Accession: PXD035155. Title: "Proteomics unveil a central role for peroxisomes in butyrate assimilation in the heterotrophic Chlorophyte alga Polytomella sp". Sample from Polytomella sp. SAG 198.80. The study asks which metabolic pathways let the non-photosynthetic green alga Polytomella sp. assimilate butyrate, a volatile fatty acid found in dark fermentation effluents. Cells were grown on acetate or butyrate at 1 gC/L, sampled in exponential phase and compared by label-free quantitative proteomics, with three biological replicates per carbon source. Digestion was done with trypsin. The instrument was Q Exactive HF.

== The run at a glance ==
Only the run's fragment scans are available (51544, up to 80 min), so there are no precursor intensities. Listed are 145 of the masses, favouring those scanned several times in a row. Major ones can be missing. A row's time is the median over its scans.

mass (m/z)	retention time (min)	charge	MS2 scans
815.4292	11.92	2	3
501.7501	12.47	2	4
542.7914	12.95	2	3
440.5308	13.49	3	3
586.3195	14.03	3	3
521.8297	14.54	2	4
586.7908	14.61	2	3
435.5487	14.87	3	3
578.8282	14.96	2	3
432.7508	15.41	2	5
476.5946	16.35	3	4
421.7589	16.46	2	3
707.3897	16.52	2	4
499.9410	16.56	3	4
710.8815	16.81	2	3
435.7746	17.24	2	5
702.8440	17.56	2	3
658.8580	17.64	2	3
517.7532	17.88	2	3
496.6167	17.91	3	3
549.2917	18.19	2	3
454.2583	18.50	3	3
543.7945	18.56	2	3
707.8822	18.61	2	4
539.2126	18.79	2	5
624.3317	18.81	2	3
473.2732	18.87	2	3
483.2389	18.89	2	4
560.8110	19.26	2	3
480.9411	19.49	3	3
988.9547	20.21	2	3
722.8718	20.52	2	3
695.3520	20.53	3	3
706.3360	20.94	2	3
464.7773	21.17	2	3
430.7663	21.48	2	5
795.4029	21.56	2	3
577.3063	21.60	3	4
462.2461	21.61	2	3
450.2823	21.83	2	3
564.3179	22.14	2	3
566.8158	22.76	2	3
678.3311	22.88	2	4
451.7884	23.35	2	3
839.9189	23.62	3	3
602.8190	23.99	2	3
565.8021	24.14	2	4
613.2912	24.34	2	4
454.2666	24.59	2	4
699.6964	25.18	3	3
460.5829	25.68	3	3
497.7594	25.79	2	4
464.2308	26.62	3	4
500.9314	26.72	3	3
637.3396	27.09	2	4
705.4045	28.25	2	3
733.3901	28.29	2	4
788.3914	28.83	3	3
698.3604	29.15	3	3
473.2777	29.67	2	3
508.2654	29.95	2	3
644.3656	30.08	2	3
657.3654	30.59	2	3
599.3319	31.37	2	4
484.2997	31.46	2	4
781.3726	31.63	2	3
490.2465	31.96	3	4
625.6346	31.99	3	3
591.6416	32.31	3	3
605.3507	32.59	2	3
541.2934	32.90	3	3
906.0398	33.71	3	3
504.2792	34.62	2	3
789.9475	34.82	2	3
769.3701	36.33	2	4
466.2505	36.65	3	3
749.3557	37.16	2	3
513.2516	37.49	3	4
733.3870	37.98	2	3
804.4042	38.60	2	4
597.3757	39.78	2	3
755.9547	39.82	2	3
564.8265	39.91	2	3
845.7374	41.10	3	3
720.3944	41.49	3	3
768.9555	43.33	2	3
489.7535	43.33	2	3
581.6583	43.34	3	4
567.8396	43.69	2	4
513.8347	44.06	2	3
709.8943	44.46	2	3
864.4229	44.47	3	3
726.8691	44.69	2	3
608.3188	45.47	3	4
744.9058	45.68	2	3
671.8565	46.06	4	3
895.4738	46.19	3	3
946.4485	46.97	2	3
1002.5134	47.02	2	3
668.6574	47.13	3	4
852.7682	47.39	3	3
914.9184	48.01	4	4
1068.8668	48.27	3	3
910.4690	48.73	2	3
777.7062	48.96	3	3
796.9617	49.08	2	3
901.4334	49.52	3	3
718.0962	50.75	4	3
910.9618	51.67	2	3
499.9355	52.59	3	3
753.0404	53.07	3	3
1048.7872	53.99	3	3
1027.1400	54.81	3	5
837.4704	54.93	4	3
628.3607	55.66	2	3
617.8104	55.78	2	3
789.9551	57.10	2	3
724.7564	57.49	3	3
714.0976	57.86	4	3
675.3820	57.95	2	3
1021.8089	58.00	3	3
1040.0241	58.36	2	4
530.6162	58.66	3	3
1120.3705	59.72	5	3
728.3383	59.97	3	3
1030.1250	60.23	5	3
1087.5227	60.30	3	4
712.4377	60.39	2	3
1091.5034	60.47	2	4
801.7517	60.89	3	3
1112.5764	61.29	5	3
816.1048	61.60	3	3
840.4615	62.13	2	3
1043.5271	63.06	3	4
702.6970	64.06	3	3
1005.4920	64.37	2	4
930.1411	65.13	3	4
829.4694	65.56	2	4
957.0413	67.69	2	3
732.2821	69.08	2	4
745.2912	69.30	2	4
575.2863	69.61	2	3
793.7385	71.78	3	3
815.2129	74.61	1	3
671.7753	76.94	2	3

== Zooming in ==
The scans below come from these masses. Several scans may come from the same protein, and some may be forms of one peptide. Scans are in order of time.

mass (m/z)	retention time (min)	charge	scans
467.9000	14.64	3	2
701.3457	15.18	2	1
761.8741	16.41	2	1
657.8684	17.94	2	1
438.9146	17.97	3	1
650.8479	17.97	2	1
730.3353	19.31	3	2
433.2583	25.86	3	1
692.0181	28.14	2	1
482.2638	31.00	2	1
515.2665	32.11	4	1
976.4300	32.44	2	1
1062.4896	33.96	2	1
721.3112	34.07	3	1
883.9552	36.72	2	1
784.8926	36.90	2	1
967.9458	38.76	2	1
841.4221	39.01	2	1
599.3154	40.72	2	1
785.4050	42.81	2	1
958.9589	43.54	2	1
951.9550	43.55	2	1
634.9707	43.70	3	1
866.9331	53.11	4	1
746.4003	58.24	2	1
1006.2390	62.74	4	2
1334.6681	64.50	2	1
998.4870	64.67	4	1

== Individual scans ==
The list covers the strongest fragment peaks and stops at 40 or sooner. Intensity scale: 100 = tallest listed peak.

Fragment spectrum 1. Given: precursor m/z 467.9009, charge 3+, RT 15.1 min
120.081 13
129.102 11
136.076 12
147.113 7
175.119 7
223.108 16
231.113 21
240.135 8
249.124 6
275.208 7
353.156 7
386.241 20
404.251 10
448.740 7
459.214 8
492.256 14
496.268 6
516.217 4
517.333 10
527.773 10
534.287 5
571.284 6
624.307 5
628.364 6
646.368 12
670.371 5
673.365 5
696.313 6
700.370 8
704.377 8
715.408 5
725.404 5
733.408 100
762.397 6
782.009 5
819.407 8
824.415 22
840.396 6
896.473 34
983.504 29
Interpreted peaks:
147.113,y1
275.208,y2
404.251,y3
517.333,y4
733.408,y6
896.473,y7
448.740,y7²⁺
983.504,y8
492.256,y8²⁺
527.773,y9²⁺
129.102,y1-H2O
386.241,y3-H2O
628.364,y5-H2O
249.124,a2
120.081,imm. F
136.076,imm. Y
Shortlist:
#1 EFAASYSEIEKK, probability 99%

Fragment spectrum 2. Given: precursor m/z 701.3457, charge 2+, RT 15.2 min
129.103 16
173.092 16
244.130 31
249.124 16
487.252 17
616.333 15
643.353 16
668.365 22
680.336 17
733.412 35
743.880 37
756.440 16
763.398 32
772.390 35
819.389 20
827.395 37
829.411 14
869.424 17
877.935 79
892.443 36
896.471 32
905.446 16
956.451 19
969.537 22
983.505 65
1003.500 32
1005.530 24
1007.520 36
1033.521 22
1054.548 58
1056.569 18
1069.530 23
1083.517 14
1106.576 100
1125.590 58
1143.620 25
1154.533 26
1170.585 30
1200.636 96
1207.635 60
Same neutral mass as scan 1, in a different charge state and at about the same time. Shared peaks include that scan's y6, y7 and y8.
Interpreted peaks:
733.412,y6
896.471,y7
983.505,y8
1054.548,y9
1125.590,y10
129.103,y1-H2O
249.124,a2
Shortlist:
#1 EFAASYSEIEKK, probability 90%

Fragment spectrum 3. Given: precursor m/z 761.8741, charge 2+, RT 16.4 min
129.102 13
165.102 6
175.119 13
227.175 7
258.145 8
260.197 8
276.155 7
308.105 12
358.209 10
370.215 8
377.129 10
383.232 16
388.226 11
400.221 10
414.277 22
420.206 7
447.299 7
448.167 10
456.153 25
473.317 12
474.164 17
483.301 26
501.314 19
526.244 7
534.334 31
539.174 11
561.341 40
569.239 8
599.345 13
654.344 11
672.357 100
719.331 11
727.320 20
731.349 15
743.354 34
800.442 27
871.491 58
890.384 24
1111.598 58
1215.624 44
Interpreted peaks:
276.155,y2
672.357,y6
800.442,y7
871.491,y8
1215.624,y11
308.105,b2
539.174,b4
129.102,y1-H2O
258.145,y2-H2O
654.344,y6-H2O
Shortlist:
#1 FC(cam)C(cam)AIAKPLADEK, probability 99%

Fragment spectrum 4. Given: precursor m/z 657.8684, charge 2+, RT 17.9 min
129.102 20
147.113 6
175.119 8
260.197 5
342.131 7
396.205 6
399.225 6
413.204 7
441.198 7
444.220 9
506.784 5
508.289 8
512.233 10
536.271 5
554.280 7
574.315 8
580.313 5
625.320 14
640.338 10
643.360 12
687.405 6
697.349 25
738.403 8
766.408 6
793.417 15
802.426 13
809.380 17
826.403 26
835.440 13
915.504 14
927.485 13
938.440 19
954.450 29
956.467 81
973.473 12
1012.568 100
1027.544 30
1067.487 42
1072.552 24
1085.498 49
Interpreted peaks:
147.113,y1
574.315,y5
687.405,y6
802.426,y7
915.504,y8
1012.568,y9
506.784,y9²⁺
927.485,b9
129.102,y1-H2O
554.280,PLDID internal
625.320,PLDIDA internal
Shortlist:
#1 SSKPLDIDALQK, probability 98%

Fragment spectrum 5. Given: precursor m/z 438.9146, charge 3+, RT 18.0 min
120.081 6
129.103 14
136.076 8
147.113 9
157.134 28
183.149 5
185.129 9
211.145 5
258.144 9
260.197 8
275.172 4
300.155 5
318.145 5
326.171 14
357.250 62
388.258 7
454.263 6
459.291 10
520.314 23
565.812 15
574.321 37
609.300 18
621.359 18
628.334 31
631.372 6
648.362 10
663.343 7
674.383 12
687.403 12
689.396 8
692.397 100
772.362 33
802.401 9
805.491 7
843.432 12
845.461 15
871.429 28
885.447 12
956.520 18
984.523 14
Same neutral mass as scan 4, in a different charge state and at about the same time. Shared peaks include scan 4's y1, y5 and y6.
Interpreted peaks:
147.113,y1
275.172,y2
388.258,y3
459.291,y4
574.321,y5
687.403,y6
628.334,b6
129.103,y1-H2O
258.144,y2-NH3
Shortlist:
#1 SSKPLDIDALQK, probability 99%

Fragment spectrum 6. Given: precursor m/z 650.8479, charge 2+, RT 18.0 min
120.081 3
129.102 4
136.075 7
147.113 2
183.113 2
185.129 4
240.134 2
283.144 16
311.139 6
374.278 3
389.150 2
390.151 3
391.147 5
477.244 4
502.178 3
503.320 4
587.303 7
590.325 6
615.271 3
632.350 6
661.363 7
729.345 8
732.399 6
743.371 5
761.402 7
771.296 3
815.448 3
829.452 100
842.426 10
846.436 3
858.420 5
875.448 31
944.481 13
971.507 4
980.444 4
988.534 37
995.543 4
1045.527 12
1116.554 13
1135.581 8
Interpreted peaks:
477.244,y5
590.325,y6
661.363,y7
732.399,y8
829.452,y9
944.481,y10
1045.527,y11
1116.554,y12
185.129,b2
240.134,PAA internal
Shortlist:
#1 LAATDPAALASSGR, probability 99%

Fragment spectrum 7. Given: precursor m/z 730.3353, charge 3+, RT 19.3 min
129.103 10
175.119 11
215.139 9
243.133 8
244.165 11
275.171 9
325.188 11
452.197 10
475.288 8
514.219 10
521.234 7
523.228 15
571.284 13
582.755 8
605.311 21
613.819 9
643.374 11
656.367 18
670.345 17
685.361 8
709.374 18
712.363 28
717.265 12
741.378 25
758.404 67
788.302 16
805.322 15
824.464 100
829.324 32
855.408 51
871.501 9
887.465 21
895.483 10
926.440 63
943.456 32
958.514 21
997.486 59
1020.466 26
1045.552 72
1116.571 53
Interpreted peaks:
605.311,y5
855.408,y7
926.440,y8
997.486,y9
717.265,b7
788.302,b8
523.228,b10²⁺
129.103,y1-H2O
514.219,b10-H2O²⁺
Shortlist:
#1 GGEDDKDAKEFAASYSEIEK, probability 90%

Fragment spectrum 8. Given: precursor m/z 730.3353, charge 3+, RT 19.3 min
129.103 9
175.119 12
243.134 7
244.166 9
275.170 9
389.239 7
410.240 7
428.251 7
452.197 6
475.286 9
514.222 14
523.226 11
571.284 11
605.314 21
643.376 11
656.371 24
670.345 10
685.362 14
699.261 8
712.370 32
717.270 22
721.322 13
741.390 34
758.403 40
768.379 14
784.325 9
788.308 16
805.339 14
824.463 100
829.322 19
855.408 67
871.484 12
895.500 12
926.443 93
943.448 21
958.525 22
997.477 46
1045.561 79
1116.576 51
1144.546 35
The same precursor as scan 7 and at about the same time. The peaks in common include scan 7's b7, b8, b10²⁺, y5, y7, y8 and y9.
Interpreted peaks:
389.239,y3
605.314,y5
768.379,y6
855.408,y7
926.443,y8
997.477,y9
1144.546,y10
717.270,b7
788.308,b8
523.226,b10²⁺
129.103,y1-H2O
699.261,b7-H2O
514.222,b10-H2O²⁺
784.325,b15-NH3²⁺
Shortlist:
#1 GGEDDKDAKEFAASYSEIEK, probability 90%

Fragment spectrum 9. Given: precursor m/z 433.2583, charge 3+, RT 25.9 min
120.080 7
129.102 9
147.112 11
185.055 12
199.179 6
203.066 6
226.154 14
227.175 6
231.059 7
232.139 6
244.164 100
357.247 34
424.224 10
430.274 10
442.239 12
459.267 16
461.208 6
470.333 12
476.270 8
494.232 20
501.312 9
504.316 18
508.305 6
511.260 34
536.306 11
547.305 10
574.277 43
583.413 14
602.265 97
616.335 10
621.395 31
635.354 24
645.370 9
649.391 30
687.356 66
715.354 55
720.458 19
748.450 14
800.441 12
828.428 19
Interpreted peaks:
147.112,y1
244.164,y2
357.247,y3
470.333,y4
583.413,y5
442.239,b4
602.265,b5
715.354,b6
828.428,b7
129.102,y1-H2O
226.154,y2-H2O
424.224,b4-H2O
574.277,a5
687.356,a6
800.441,a7
199.179,LL-CO internal
227.175,LL internal
Shortlist:
#1 RPTSC(cam)LLILPK, probability 99%

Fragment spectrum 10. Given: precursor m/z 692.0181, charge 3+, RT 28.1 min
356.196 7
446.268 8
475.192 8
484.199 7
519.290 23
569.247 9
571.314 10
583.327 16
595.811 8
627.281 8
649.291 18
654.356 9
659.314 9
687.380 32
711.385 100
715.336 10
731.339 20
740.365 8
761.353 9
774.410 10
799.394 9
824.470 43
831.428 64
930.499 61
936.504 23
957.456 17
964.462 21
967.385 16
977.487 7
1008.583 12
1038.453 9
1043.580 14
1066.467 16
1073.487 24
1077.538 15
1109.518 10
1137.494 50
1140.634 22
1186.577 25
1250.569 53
Interpreted peaks:
446.268,y4
583.327,y5
654.356,y6
711.385,y7
356.196,y7²⁺
824.470,y8
1008.583,y10
967.385,b8
484.199,b8²⁺
1066.467,b9
1137.494,b10
569.247,b10²⁺
1250.569,b11
475.192,b8-H2O²⁺
1073.487,b10-CH4SO
1186.577,b11-CH4SO
1038.453,a9
Shortlist:
#1 M(ox)GFNDRETVALIGAHTVGR(me), probability 35%
#2 another sequence or form, probability 65%

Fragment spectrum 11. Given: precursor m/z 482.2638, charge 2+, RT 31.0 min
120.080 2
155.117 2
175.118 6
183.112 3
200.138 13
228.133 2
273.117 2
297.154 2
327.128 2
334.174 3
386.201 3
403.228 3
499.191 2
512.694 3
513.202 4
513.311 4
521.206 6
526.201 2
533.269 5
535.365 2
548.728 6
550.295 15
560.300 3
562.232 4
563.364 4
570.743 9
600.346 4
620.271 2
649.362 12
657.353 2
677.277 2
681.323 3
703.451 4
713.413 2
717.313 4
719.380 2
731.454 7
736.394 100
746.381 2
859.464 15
Interpreted peaks:
175.118,y1
403.228,y3
550.295,y4
649.362,y5
736.394,y6
228.133,b2
273.117,y2-NH3
386.201,y3-NH3
533.269,y4-NH3
297.154,b3-H2O
657.353,b6-NH3
200.138,a2
334.174,SVF internal
120.080,imm. F
Shortlist:
#1 NISVFLDR, probability 99%

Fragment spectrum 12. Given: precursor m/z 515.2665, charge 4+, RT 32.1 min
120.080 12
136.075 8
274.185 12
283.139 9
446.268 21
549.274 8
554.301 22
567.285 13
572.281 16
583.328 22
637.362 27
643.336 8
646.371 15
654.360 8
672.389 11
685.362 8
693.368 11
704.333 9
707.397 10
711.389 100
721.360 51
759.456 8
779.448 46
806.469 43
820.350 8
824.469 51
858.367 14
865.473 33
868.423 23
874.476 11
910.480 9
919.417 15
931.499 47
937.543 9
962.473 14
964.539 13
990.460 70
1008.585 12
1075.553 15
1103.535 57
Interpreted peaks:
446.268,y4
583.328,y5
654.360,y6
711.389,y7
824.469,y8
937.543,y9
1008.585,y10
693.368,y7-H2O
806.469,y8-H2O
120.080,imm. F
Shortlist:
#1 MGFNDRETVALIGAHTVGR(me), probability 35%
#2 another sequence or form, probability 65%

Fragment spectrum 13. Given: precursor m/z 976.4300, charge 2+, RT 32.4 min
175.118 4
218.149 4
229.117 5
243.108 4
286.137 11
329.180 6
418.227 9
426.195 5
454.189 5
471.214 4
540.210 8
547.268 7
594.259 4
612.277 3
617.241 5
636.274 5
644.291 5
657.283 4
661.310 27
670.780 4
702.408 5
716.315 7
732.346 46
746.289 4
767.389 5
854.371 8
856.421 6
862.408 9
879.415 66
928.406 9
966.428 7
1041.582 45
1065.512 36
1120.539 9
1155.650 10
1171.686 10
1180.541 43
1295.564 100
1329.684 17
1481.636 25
Interpreted peaks:
218.149,y2
418.227,y4
547.268,y5
661.310,y6
732.346,y7
879.415,y8
1065.512,y10
1180.541,y11
1295.564,y12
1481.636,y13
229.117,b2
286.137,b3
471.214,b5
329.180,y3-H2O
454.189,b5-NH3
243.108,GAN internal
Shortlist:
#1 VEGANWDDSVFANEAEAK, probability 99%

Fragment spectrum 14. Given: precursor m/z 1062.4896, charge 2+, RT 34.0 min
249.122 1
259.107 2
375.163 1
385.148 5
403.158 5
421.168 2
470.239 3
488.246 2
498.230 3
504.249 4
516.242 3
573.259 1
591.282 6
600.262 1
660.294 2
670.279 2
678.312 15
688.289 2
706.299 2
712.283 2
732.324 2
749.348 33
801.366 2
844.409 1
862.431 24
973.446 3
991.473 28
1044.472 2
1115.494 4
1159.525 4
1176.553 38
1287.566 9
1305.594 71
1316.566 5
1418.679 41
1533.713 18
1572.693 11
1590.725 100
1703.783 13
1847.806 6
Interpreted peaks:
504.249,y5
678.312,y7
749.348,y8
862.431,y9
991.473,y10
1176.553,y12
1305.594,y13
1418.679,y14
1590.725,y16
421.168,b4
706.299,b7
732.324,y8-NH3
1159.525,y12-NH3
259.107,b2-H2O
403.158,b4-H2O
516.242,b5-H2O
573.259,b6-H2O
688.289,b7-H2O
801.366,b8-H2O
1115.494,b11-H2O
249.122,a2
Shortlist:
#1 EFGSIGDIENAEIASSGGQSR, probability 99%

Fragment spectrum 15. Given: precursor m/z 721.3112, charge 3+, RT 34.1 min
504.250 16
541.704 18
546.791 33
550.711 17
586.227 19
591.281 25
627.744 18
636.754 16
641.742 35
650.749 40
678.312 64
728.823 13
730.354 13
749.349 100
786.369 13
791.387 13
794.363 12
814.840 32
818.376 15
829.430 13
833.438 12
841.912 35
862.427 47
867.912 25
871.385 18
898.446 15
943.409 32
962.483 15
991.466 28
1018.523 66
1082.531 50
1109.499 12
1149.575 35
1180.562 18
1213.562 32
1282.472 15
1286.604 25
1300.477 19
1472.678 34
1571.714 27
Interpreted peaks:
504.250,y5
678.312,y7
749.349,y8
862.427,y9
991.466,y10
814.840,y16²⁺
871.385,y17²⁺
943.409,y19²⁺
591.281,b6
1300.477,b12
1282.472,b12-H2O
Shortlist:
#1 EFGSIGDIENAEIASSGGQSR plus a calcium ion in place of two protons (+37.947 Da), site not determined, probability 40%
#2 another sequence or form, probability 60%

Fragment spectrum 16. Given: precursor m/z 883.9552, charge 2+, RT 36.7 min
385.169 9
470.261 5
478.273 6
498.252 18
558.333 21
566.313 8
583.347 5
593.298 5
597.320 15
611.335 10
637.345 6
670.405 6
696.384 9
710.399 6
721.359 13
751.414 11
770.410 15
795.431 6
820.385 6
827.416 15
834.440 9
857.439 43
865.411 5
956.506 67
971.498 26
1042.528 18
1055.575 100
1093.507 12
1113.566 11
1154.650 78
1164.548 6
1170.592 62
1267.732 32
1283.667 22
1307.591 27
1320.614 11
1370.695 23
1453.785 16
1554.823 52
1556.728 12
Interpreted peaks:
478.273,y4
593.298,y5
721.359,y6
834.440,y7
971.498,y8
1042.528,y9
1113.566,y10
1170.592,y11
1283.667,y12
1370.695,y13
827.416,y16²⁺
597.320,b6
Shortlist:
#1 LPDASLGAAHIQDVFGR, probability 99%

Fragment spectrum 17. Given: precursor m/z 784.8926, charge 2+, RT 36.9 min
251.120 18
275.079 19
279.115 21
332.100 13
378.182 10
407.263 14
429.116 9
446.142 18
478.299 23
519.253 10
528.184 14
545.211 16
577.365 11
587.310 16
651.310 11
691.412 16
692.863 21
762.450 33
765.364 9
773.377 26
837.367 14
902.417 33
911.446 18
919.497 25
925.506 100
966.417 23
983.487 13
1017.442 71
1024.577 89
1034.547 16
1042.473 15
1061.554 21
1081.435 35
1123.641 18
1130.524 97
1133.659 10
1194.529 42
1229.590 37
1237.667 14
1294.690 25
Interpreted peaks:
407.263,y3
478.299,y4
577.365,y5
691.412,y6
762.450,y7
925.506,y8
1024.577,y9
1123.641,y10
1294.690,y12
275.079,b2
332.100,b3
446.142,b4
545.211,b5
429.116,b4-NH3
528.184,b5-NH3
Shortlist:
#1 NC(cam)GNVVYANVAFLK, probability 99%

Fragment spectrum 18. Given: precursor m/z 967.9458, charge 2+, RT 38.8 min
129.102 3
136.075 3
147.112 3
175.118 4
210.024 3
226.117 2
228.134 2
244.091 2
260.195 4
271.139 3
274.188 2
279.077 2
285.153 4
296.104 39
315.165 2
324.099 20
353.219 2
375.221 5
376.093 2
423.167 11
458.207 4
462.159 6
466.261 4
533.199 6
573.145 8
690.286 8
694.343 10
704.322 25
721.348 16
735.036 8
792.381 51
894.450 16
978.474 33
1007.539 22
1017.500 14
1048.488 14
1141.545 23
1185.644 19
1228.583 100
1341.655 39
Interpreted peaks:
147.112,y1
260.195,y2
375.221,y3
721.348,y5
792.381,y6
978.474,y8
1141.545,y9
1228.583,y10
1341.655,y11
324.099,b2
423.167,b3
129.102,y1-H2O
704.322,y5-NH3
690.286,b6-NH3
296.104,a2
228.134,NL internal
244.091,QD internal
271.139,VGN internal
285.153,GNL internal
315.165,NLS internal
462.159,W(diox)QD internal
533.199,AW(diox)QD internal
136.075,imm. Y
Shortlist:
#1 C(cam)YVGNLSYSVAW(diox)QDLK, probability 90%

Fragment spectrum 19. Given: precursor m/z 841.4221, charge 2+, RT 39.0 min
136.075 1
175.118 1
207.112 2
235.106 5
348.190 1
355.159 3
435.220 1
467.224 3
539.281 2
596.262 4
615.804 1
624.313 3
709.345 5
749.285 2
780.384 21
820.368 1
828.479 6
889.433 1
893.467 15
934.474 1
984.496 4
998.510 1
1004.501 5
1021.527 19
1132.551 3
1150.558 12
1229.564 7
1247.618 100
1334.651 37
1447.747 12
Interpreted peaks:
175.118,y1
467.224,y3
596.262,y4
709.345,y5
780.384,y6
893.467,y7
1021.527,y8
1150.558,y9
1247.618,y10
624.313,y10²⁺
1334.651,y11
1447.747,y12
235.106,b2
348.190,b3
435.220,b4
1004.501,y8-NH3
1132.551,y9-H2O
615.804,y10-NH3²⁺
207.112,a2
355.159,PEQ internal
539.281,PEQIA internal
136.075,imm. Y
Shortlist:
#1 YALSPEQIAIEYER, probability 99%

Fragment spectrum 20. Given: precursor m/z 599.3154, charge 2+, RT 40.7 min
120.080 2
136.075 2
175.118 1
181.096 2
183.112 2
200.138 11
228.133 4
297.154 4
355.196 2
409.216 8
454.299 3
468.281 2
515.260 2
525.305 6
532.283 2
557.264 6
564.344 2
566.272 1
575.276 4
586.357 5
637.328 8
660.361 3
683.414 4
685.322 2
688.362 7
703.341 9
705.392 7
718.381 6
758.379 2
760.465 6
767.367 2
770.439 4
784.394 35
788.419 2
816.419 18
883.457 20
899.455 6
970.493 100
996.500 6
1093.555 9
Relative to scan 11, the neutral mass is about 234.10 Da heavier. Shared peaks include scan 11's b2. Moved by the same mass: scan 11's y1 to 409.216 (y3 here), y3 to 637.328 (y5 here), y4 to 784.394 (y6 here), y5 to 883.457 (y7 here), y6 to 970.493 (y8 here).
Interpreted peaks:
409.216,y3
637.328,y5
784.394,y6
883.457,y7
970.493,y8
228.133,b2
767.367,y6-NH3
297.154,b3-H2O
200.138,a2
532.283,FLDR internal
120.080,imm. F
136.075,imm. Y
Shortlist:
#1 NISVFLDRYA, probability 99%

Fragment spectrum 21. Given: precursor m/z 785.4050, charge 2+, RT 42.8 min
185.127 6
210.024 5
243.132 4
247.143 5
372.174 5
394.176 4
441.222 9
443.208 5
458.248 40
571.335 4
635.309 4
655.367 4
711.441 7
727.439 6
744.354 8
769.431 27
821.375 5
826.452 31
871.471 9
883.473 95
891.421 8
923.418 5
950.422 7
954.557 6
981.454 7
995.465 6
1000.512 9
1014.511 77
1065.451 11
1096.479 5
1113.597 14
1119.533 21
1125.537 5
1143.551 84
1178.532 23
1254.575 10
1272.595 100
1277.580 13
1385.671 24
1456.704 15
Interpreted peaks:
458.248,y3
571.335,y4
769.431,y6
826.452,y7
883.473,y8
1014.511,y9
1143.551,y10
1272.595,y11
1385.671,y12
1456.704,y13
185.127,b2
744.354,b7
441.222,y3-NH3
1125.537,y10-H2O
1254.575,y11-H2O
243.132,IE internal
372.174,IEE internal
443.208,AIEE internal
Shortlist:
#1 IAIEEMGGPTIPWR, probability 99%
Probably co-isolated: M(ox)FVLDEADEMLSR, charge 2, m/z 786.35; its peaks: b3 394.176, y5 635.309, y7 821.375, y8 950.422, y9 1065.451, y10 1178.532

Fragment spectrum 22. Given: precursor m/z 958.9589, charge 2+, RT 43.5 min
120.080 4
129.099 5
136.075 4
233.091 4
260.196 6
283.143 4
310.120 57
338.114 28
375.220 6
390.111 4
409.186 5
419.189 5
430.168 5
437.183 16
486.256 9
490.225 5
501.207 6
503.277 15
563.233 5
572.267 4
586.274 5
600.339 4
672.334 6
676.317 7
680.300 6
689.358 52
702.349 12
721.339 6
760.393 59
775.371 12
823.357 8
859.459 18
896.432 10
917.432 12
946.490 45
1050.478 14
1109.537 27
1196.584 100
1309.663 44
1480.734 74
Interpreted peaks:
260.196,y2
375.220,y3
503.277,y4
689.358,y5
760.393,y6
859.459,y7
946.490,y8
1196.584,y10
1309.663,y11
1480.734,y13
338.114,b2
437.183,b3
486.256,y4-NH3
672.334,y5-NH3
310.120,a2
409.186,a3
430.168,WQD internal
501.207,AWQD internal
136.075,imm. Y
Shortlist:
#1 C(pam)YVGNLSYSVAWQDLK, probability 75%
#2 another sequence or form, probability 25%

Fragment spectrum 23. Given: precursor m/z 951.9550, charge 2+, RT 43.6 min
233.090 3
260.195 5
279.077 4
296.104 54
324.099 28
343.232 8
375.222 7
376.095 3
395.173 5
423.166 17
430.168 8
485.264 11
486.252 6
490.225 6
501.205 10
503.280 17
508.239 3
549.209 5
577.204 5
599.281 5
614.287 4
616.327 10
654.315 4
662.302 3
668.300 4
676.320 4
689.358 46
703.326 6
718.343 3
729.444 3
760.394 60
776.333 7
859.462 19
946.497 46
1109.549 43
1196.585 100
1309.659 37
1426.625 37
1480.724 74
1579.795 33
Compared with scan 18, this peptide measures about 31.98 Da lighter. Shared peaks include scan 18's b2, b3, y2 and y3. Shifted by that mass: scan 18's y5 to 689.358, y6 to 760.394, y8 to 946.497, y9 to 1109.549, y10 to 1196.585.
Interpreted peaks:
260.195,y2
375.222,y3
503.280,y4
689.358,y5
760.394,y6
859.462,y7
946.497,y8
1109.549,y9
1196.585,y10
1309.659,y11
1480.724,y13
1579.795,y14
324.099,b2
423.166,b3
485.264,y4-H2O
486.252,y4-NH3
577.204,b5-NH3
776.333,b7-H2O
296.104,a2
395.173,a3
430.168,WQD internal
501.205,AWQD internal
Shortlist:
#1 C(cam)YVGNLSYSVAWQDLK, probability 99%

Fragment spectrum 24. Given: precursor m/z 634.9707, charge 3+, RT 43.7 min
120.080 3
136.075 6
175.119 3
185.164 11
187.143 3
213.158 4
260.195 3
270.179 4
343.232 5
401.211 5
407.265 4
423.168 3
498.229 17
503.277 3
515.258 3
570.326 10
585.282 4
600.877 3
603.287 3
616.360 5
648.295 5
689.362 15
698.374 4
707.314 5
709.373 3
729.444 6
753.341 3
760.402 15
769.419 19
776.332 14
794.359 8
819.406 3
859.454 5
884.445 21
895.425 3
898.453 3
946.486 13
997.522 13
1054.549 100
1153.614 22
Same neutral mass as scan 23, in a different charge state and at about the same time. The peaks in common include that scan's b3, y2, y4, y5, y6, y7 and y8.
Interpreted peaks:
260.195,y2
503.277,y4
689.362,y5
760.402,y6
859.454,y7
946.486,y8
423.168,b3
707.314,b6
794.359,b7
776.332,b7-H2O
136.075,imm. Y
Shortlist:
#1 C(cam)YVGNLSYSVAWQDLK, probability 99%

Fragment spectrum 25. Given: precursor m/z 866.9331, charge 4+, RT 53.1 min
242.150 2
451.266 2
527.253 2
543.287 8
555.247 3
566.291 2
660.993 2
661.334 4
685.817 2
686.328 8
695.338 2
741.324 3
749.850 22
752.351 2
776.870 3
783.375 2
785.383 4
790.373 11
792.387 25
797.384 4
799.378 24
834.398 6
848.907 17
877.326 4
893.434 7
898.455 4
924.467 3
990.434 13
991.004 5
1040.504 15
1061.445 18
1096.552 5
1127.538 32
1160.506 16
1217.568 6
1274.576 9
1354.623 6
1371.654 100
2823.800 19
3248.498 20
Interpreted peaks:
451.266,y3
566.291,y4
695.338,y5
792.387,y6
893.434,y7
1040.504,y8
1127.538,y9
1371.654,y11
686.328,y11²⁺
555.247,b5
797.384,b7
685.817,b14²⁺
749.850,b15²⁺
799.378,b16²⁺
848.907,b17²⁺
898.455,b18²⁺
991.004,b20²⁺
660.993,b20³⁺
1354.623,y11-NH3
741.324,b15-NH3²⁺
790.373,b16-H2O²⁺
527.253,a5
242.150,LQ internal
661.334,b20³⁺ M+1
Shortlist:
#1 TSTHQNKN(deam)GGSSGLQVVVQGIPFSFTPEDLYR, probability 85%
#2 another sequence or form, probability 15%

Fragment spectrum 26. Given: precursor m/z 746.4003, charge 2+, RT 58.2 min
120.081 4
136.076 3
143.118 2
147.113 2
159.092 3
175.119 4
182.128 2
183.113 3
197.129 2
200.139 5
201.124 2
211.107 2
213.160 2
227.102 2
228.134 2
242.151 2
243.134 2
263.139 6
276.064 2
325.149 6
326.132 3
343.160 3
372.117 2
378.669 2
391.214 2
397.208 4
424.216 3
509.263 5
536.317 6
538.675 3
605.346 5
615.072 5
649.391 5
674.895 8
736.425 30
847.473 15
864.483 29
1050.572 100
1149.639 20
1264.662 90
Interpreted peaks:
175.119,y1
536.317,y4
649.391,y5
736.425,y6
864.483,y7
1050.572,y8
1149.639,y9
1264.662,y10
228.134,b2
343.160,b3
847.473,y7-NH3
211.107,b2-NH3
325.149,b3-H2O
326.132,b3-NH3
424.216,b4-H2O
200.139,a2
183.113,SL-H2O internal
201.124,SL internal
120.081,imm. F
159.092,imm. W
Shortlist:
#1 QVDVWQSLFTIR, probability 99%

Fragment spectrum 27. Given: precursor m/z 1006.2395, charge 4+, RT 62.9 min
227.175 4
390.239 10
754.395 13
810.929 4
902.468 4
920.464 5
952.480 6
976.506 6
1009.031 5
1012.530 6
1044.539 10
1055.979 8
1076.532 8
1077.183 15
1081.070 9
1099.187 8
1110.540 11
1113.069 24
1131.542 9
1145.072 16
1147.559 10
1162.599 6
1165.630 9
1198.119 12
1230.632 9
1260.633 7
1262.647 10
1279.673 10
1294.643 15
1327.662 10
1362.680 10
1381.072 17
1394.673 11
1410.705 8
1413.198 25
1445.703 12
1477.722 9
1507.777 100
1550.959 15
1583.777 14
Interpreted peaks:
920.464,y15²⁺
1076.532,y18²⁺
1145.072,y19²⁺
1294.643,y22²⁺
1394.673,y24²⁺
Shortlist:
#1 SQGWGIVEFETAEEAVHAIQTM(diox)NGQMFMNRPLLVR, probability 15%
#2 SQGWGIVEFETAEEAVHAIQTMNGQM(diox)FMNRPLLVR, probability 10%
#3 SQGWGIVEFETAEEAVHAIQTMNGQMFM(diox)NRPLLVR, probability 10%
#4 another sequence or form, probability 65%
The fragments leave the site open.

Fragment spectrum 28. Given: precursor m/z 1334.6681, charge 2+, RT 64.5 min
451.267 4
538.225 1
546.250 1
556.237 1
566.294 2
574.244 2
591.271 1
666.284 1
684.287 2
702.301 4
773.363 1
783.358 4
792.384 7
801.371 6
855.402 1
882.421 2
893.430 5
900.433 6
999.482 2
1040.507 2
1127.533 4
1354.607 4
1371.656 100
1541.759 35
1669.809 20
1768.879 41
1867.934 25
Relative to scan 25, this peptide measures about 796.38 Da lighter. Recurring here: scan 25's y3, y4, y6, y7, y8, y9 and y11.
Interpreted peaks:
451.267,y3
566.294,y4
792.384,y6
893.430,y7
1040.507,y8
1127.533,y9
1371.656,y11
1541.759,y13
1669.809,y14
1768.879,y15
1867.934,y16
574.244,b7
702.301,b8
801.371,b9
900.433,b10
1354.607,y11-NH3
556.237,b7-H2O
684.287,b8-H2O
783.358,b9-H2O
882.421,b10-H2O
546.250,a7
Shortlist:
#1 N(deam)GGSSGLQVVVQGIPFSFTPEDLYR, probability 95%

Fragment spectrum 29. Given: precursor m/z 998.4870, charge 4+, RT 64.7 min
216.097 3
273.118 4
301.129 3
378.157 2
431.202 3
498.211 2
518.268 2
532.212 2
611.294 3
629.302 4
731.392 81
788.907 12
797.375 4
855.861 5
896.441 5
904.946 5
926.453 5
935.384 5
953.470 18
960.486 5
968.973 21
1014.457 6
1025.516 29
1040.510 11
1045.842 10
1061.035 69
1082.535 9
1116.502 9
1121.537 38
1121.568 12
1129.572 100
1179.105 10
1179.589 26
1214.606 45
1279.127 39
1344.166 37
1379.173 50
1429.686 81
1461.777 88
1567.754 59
Interpreted peaks:
1461.777,y12
731.392,y12²⁺
788.907,y13²⁺
904.946,y15²⁺
968.973,y16²⁺
1025.516,y17²⁺
1061.035,y18²⁺
1129.572,y19²⁺
1179.105,y20²⁺
1214.606,y21²⁺
1279.127,y22²⁺
1379.173,y24²⁺
1429.686,y25²⁺
953.470,y25³⁺
1567.754,y27²⁺
1121.537,y29³⁺
216.097,b2
273.118,b3
629.302,b6
896.441,y15-NH3²⁺
498.211,b5-H2O
611.294,b6-H2O
1116.502,b10-NH3
301.129,GWG internal
Shortlist:
#1 SQGWGIVEFETAEEAVHAIQTMN(deam)GQMFMNRPLLVR, probability 90%

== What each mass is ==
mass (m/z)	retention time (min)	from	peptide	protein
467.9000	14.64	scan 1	EFAASYSEIEKK	H/ACA ribonucleoprotein complex subunit 2 (A0A7S0VCD9)
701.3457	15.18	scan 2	EFAASYSEIEKK	H/ACA ribonucleoprotein complex subunit 2 (A0A7S0VCD9)
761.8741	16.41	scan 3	FC(cam)C(cam)AIAKPLADEK	H/ACA ribonucleoprotein complex subunit 2 (A0A7S0VCD9)
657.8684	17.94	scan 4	SSKPLDIDALQK	Cytochrome c peroxidase, mitochondrial (A0A7S0V7B4)
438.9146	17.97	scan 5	SSKPLDIDALQK	Cytochrome c peroxidase, mitochondrial (A0A7S0V7B4)
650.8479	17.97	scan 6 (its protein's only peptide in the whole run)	LAATDPAALASSGR	Uncharacterized protein (A0A7S0Y8Q8) (rests on one peptide)
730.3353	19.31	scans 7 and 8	GGEDDKDAKEFAASYSEIEK	H/ACA ribonucleoprotein complex subunit 2 (A0A7S0VCD9)
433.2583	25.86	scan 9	RPTSC(cam)LLILPK	H/ACA ribonucleoprotein complex subunit 2 (A0A7S0VCD9)
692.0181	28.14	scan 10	M(ox)GFNDRETVALIGAHTVGR(me) (only a guess)	Cytochrome c peroxidase, mitochondrial (A0A7S0V7B4), if the peptide is right
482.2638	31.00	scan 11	NISVFLDR	RRM domain-containing protein (A0A7S0YB34)
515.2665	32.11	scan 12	MGFNDRETVALIGAHTVGR(me) (only a guess)	Cytochrome c peroxidase, mitochondrial (A0A7S0V7B4), if the peptide is right
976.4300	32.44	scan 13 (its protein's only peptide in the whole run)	VEGANWDDSVFANEAEAK	Uncharacterized protein (A0A7S0VU82) (rests on one peptide)
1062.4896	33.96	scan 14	EFGSIGDIENAEIASSGGQSR	RRM domain-containing protein (A0A7S0YB34)
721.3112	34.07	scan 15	EFGSIGDIENAEIASSGGQSR with a calcium ion in place of two protons (+37.947 Da); the site is not settled (only a guess)	RRM domain-containing protein (A0A7S0YB34), if the peptide is right
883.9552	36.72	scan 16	LPDASLGAAHIQDVFGR	Cytochrome c peroxidase, mitochondrial (A0A7S0V7B4)
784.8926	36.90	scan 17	NC(cam)GNVVYANVAFLK	RRM domain-containing protein (A0A7S0YB34)
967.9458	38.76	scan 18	C(cam)YVGNLSYSVAW(diox)QDLK	RRM domain-containing protein (A0A7S0YB34)
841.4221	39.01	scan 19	YALSPEQIAIEYER	Cytochrome c peroxidase, mitochondrial (A0A7S0V7B4)
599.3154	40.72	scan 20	NISVFLDRYA	RRM domain-containing protein (A0A7S0YB34)
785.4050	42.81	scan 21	IAIEEMGGPTIPWR	Cytochrome c peroxidase, mitochondrial (A0A7S0V7B4)
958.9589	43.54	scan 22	C(pam)YVGNLSYSVAWQDLK (uncertain)	RRM domain-containing protein (A0A7S0YB34), if the peptide is right
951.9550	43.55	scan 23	C(cam)YVGNLSYSVAWQDLK	RRM domain-containing protein (A0A7S0YB34)
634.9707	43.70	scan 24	C(cam)YVGNLSYSVAWQDLK	RRM domain-containing protein (A0A7S0YB34)
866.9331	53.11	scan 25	TSTHQNKN(deam)GGSSGLQVVVQGIPFSFTPEDLYR	RRM domain-containing protein (A0A7S0YB34)
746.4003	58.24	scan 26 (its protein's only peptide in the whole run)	QVDVWQSLFTIR	PIK-related kinase FAT domain-containing protein (A0A7S0UZ22) (rests on one peptide)
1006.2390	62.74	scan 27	SQGWGIVEFETAEEAVHAIQTM(diox)NGQMFMNRPLLVR (only a guess)	RRM domain-containing protein (A0A7S0YB34), if the peptide is right
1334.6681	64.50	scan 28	N(deam)GGSSGLQVVVQGIPFSFTPEDLYR	RRM domain-containing protein (A0A7S0YB34)
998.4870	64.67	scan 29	SQGWGIVEFETAEEAVHAIQTMN(deam)GQMFMNRPLLVR	RRM domain-containing protein (A0A7S0YB34)

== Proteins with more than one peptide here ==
- Scans 1, 2, 3, 7, 8 and 9: 4 peptides of H/ACA ribonucleoprotein complex subunit 2 (PPAR00522_LOCUS16426, A0A7S0VCD9, Polytomella parva). These scans cover residues 15-27, 107-117 and 122-142 of its 150 residues.
- Scans 4, 5, 16, 19 and 21: 4 peptides of Cytochrome c peroxidase, mitochondrial (PPAR00522_LOCUS15961, A0A7S0V7B4, Polytomella parva). These scans cover residues 48-61, 90-101, 201-214 and 232-248 of its 371 residues. Scans 10 and 12 may belong here too.
- Scans 11, 14, 17, 18, 20, 23, 24, 25, 28 and 29: 8 peptides of RRM domain-containing protein (PPAR00522_LOCUS3053, A0A7S0YB34, Polytomella parva). These scans cover residues 13-28, 33-46, 49-83, 96-148 and 177-186 of its 186 residues. Scans 15, 22 and 27 may belong here too.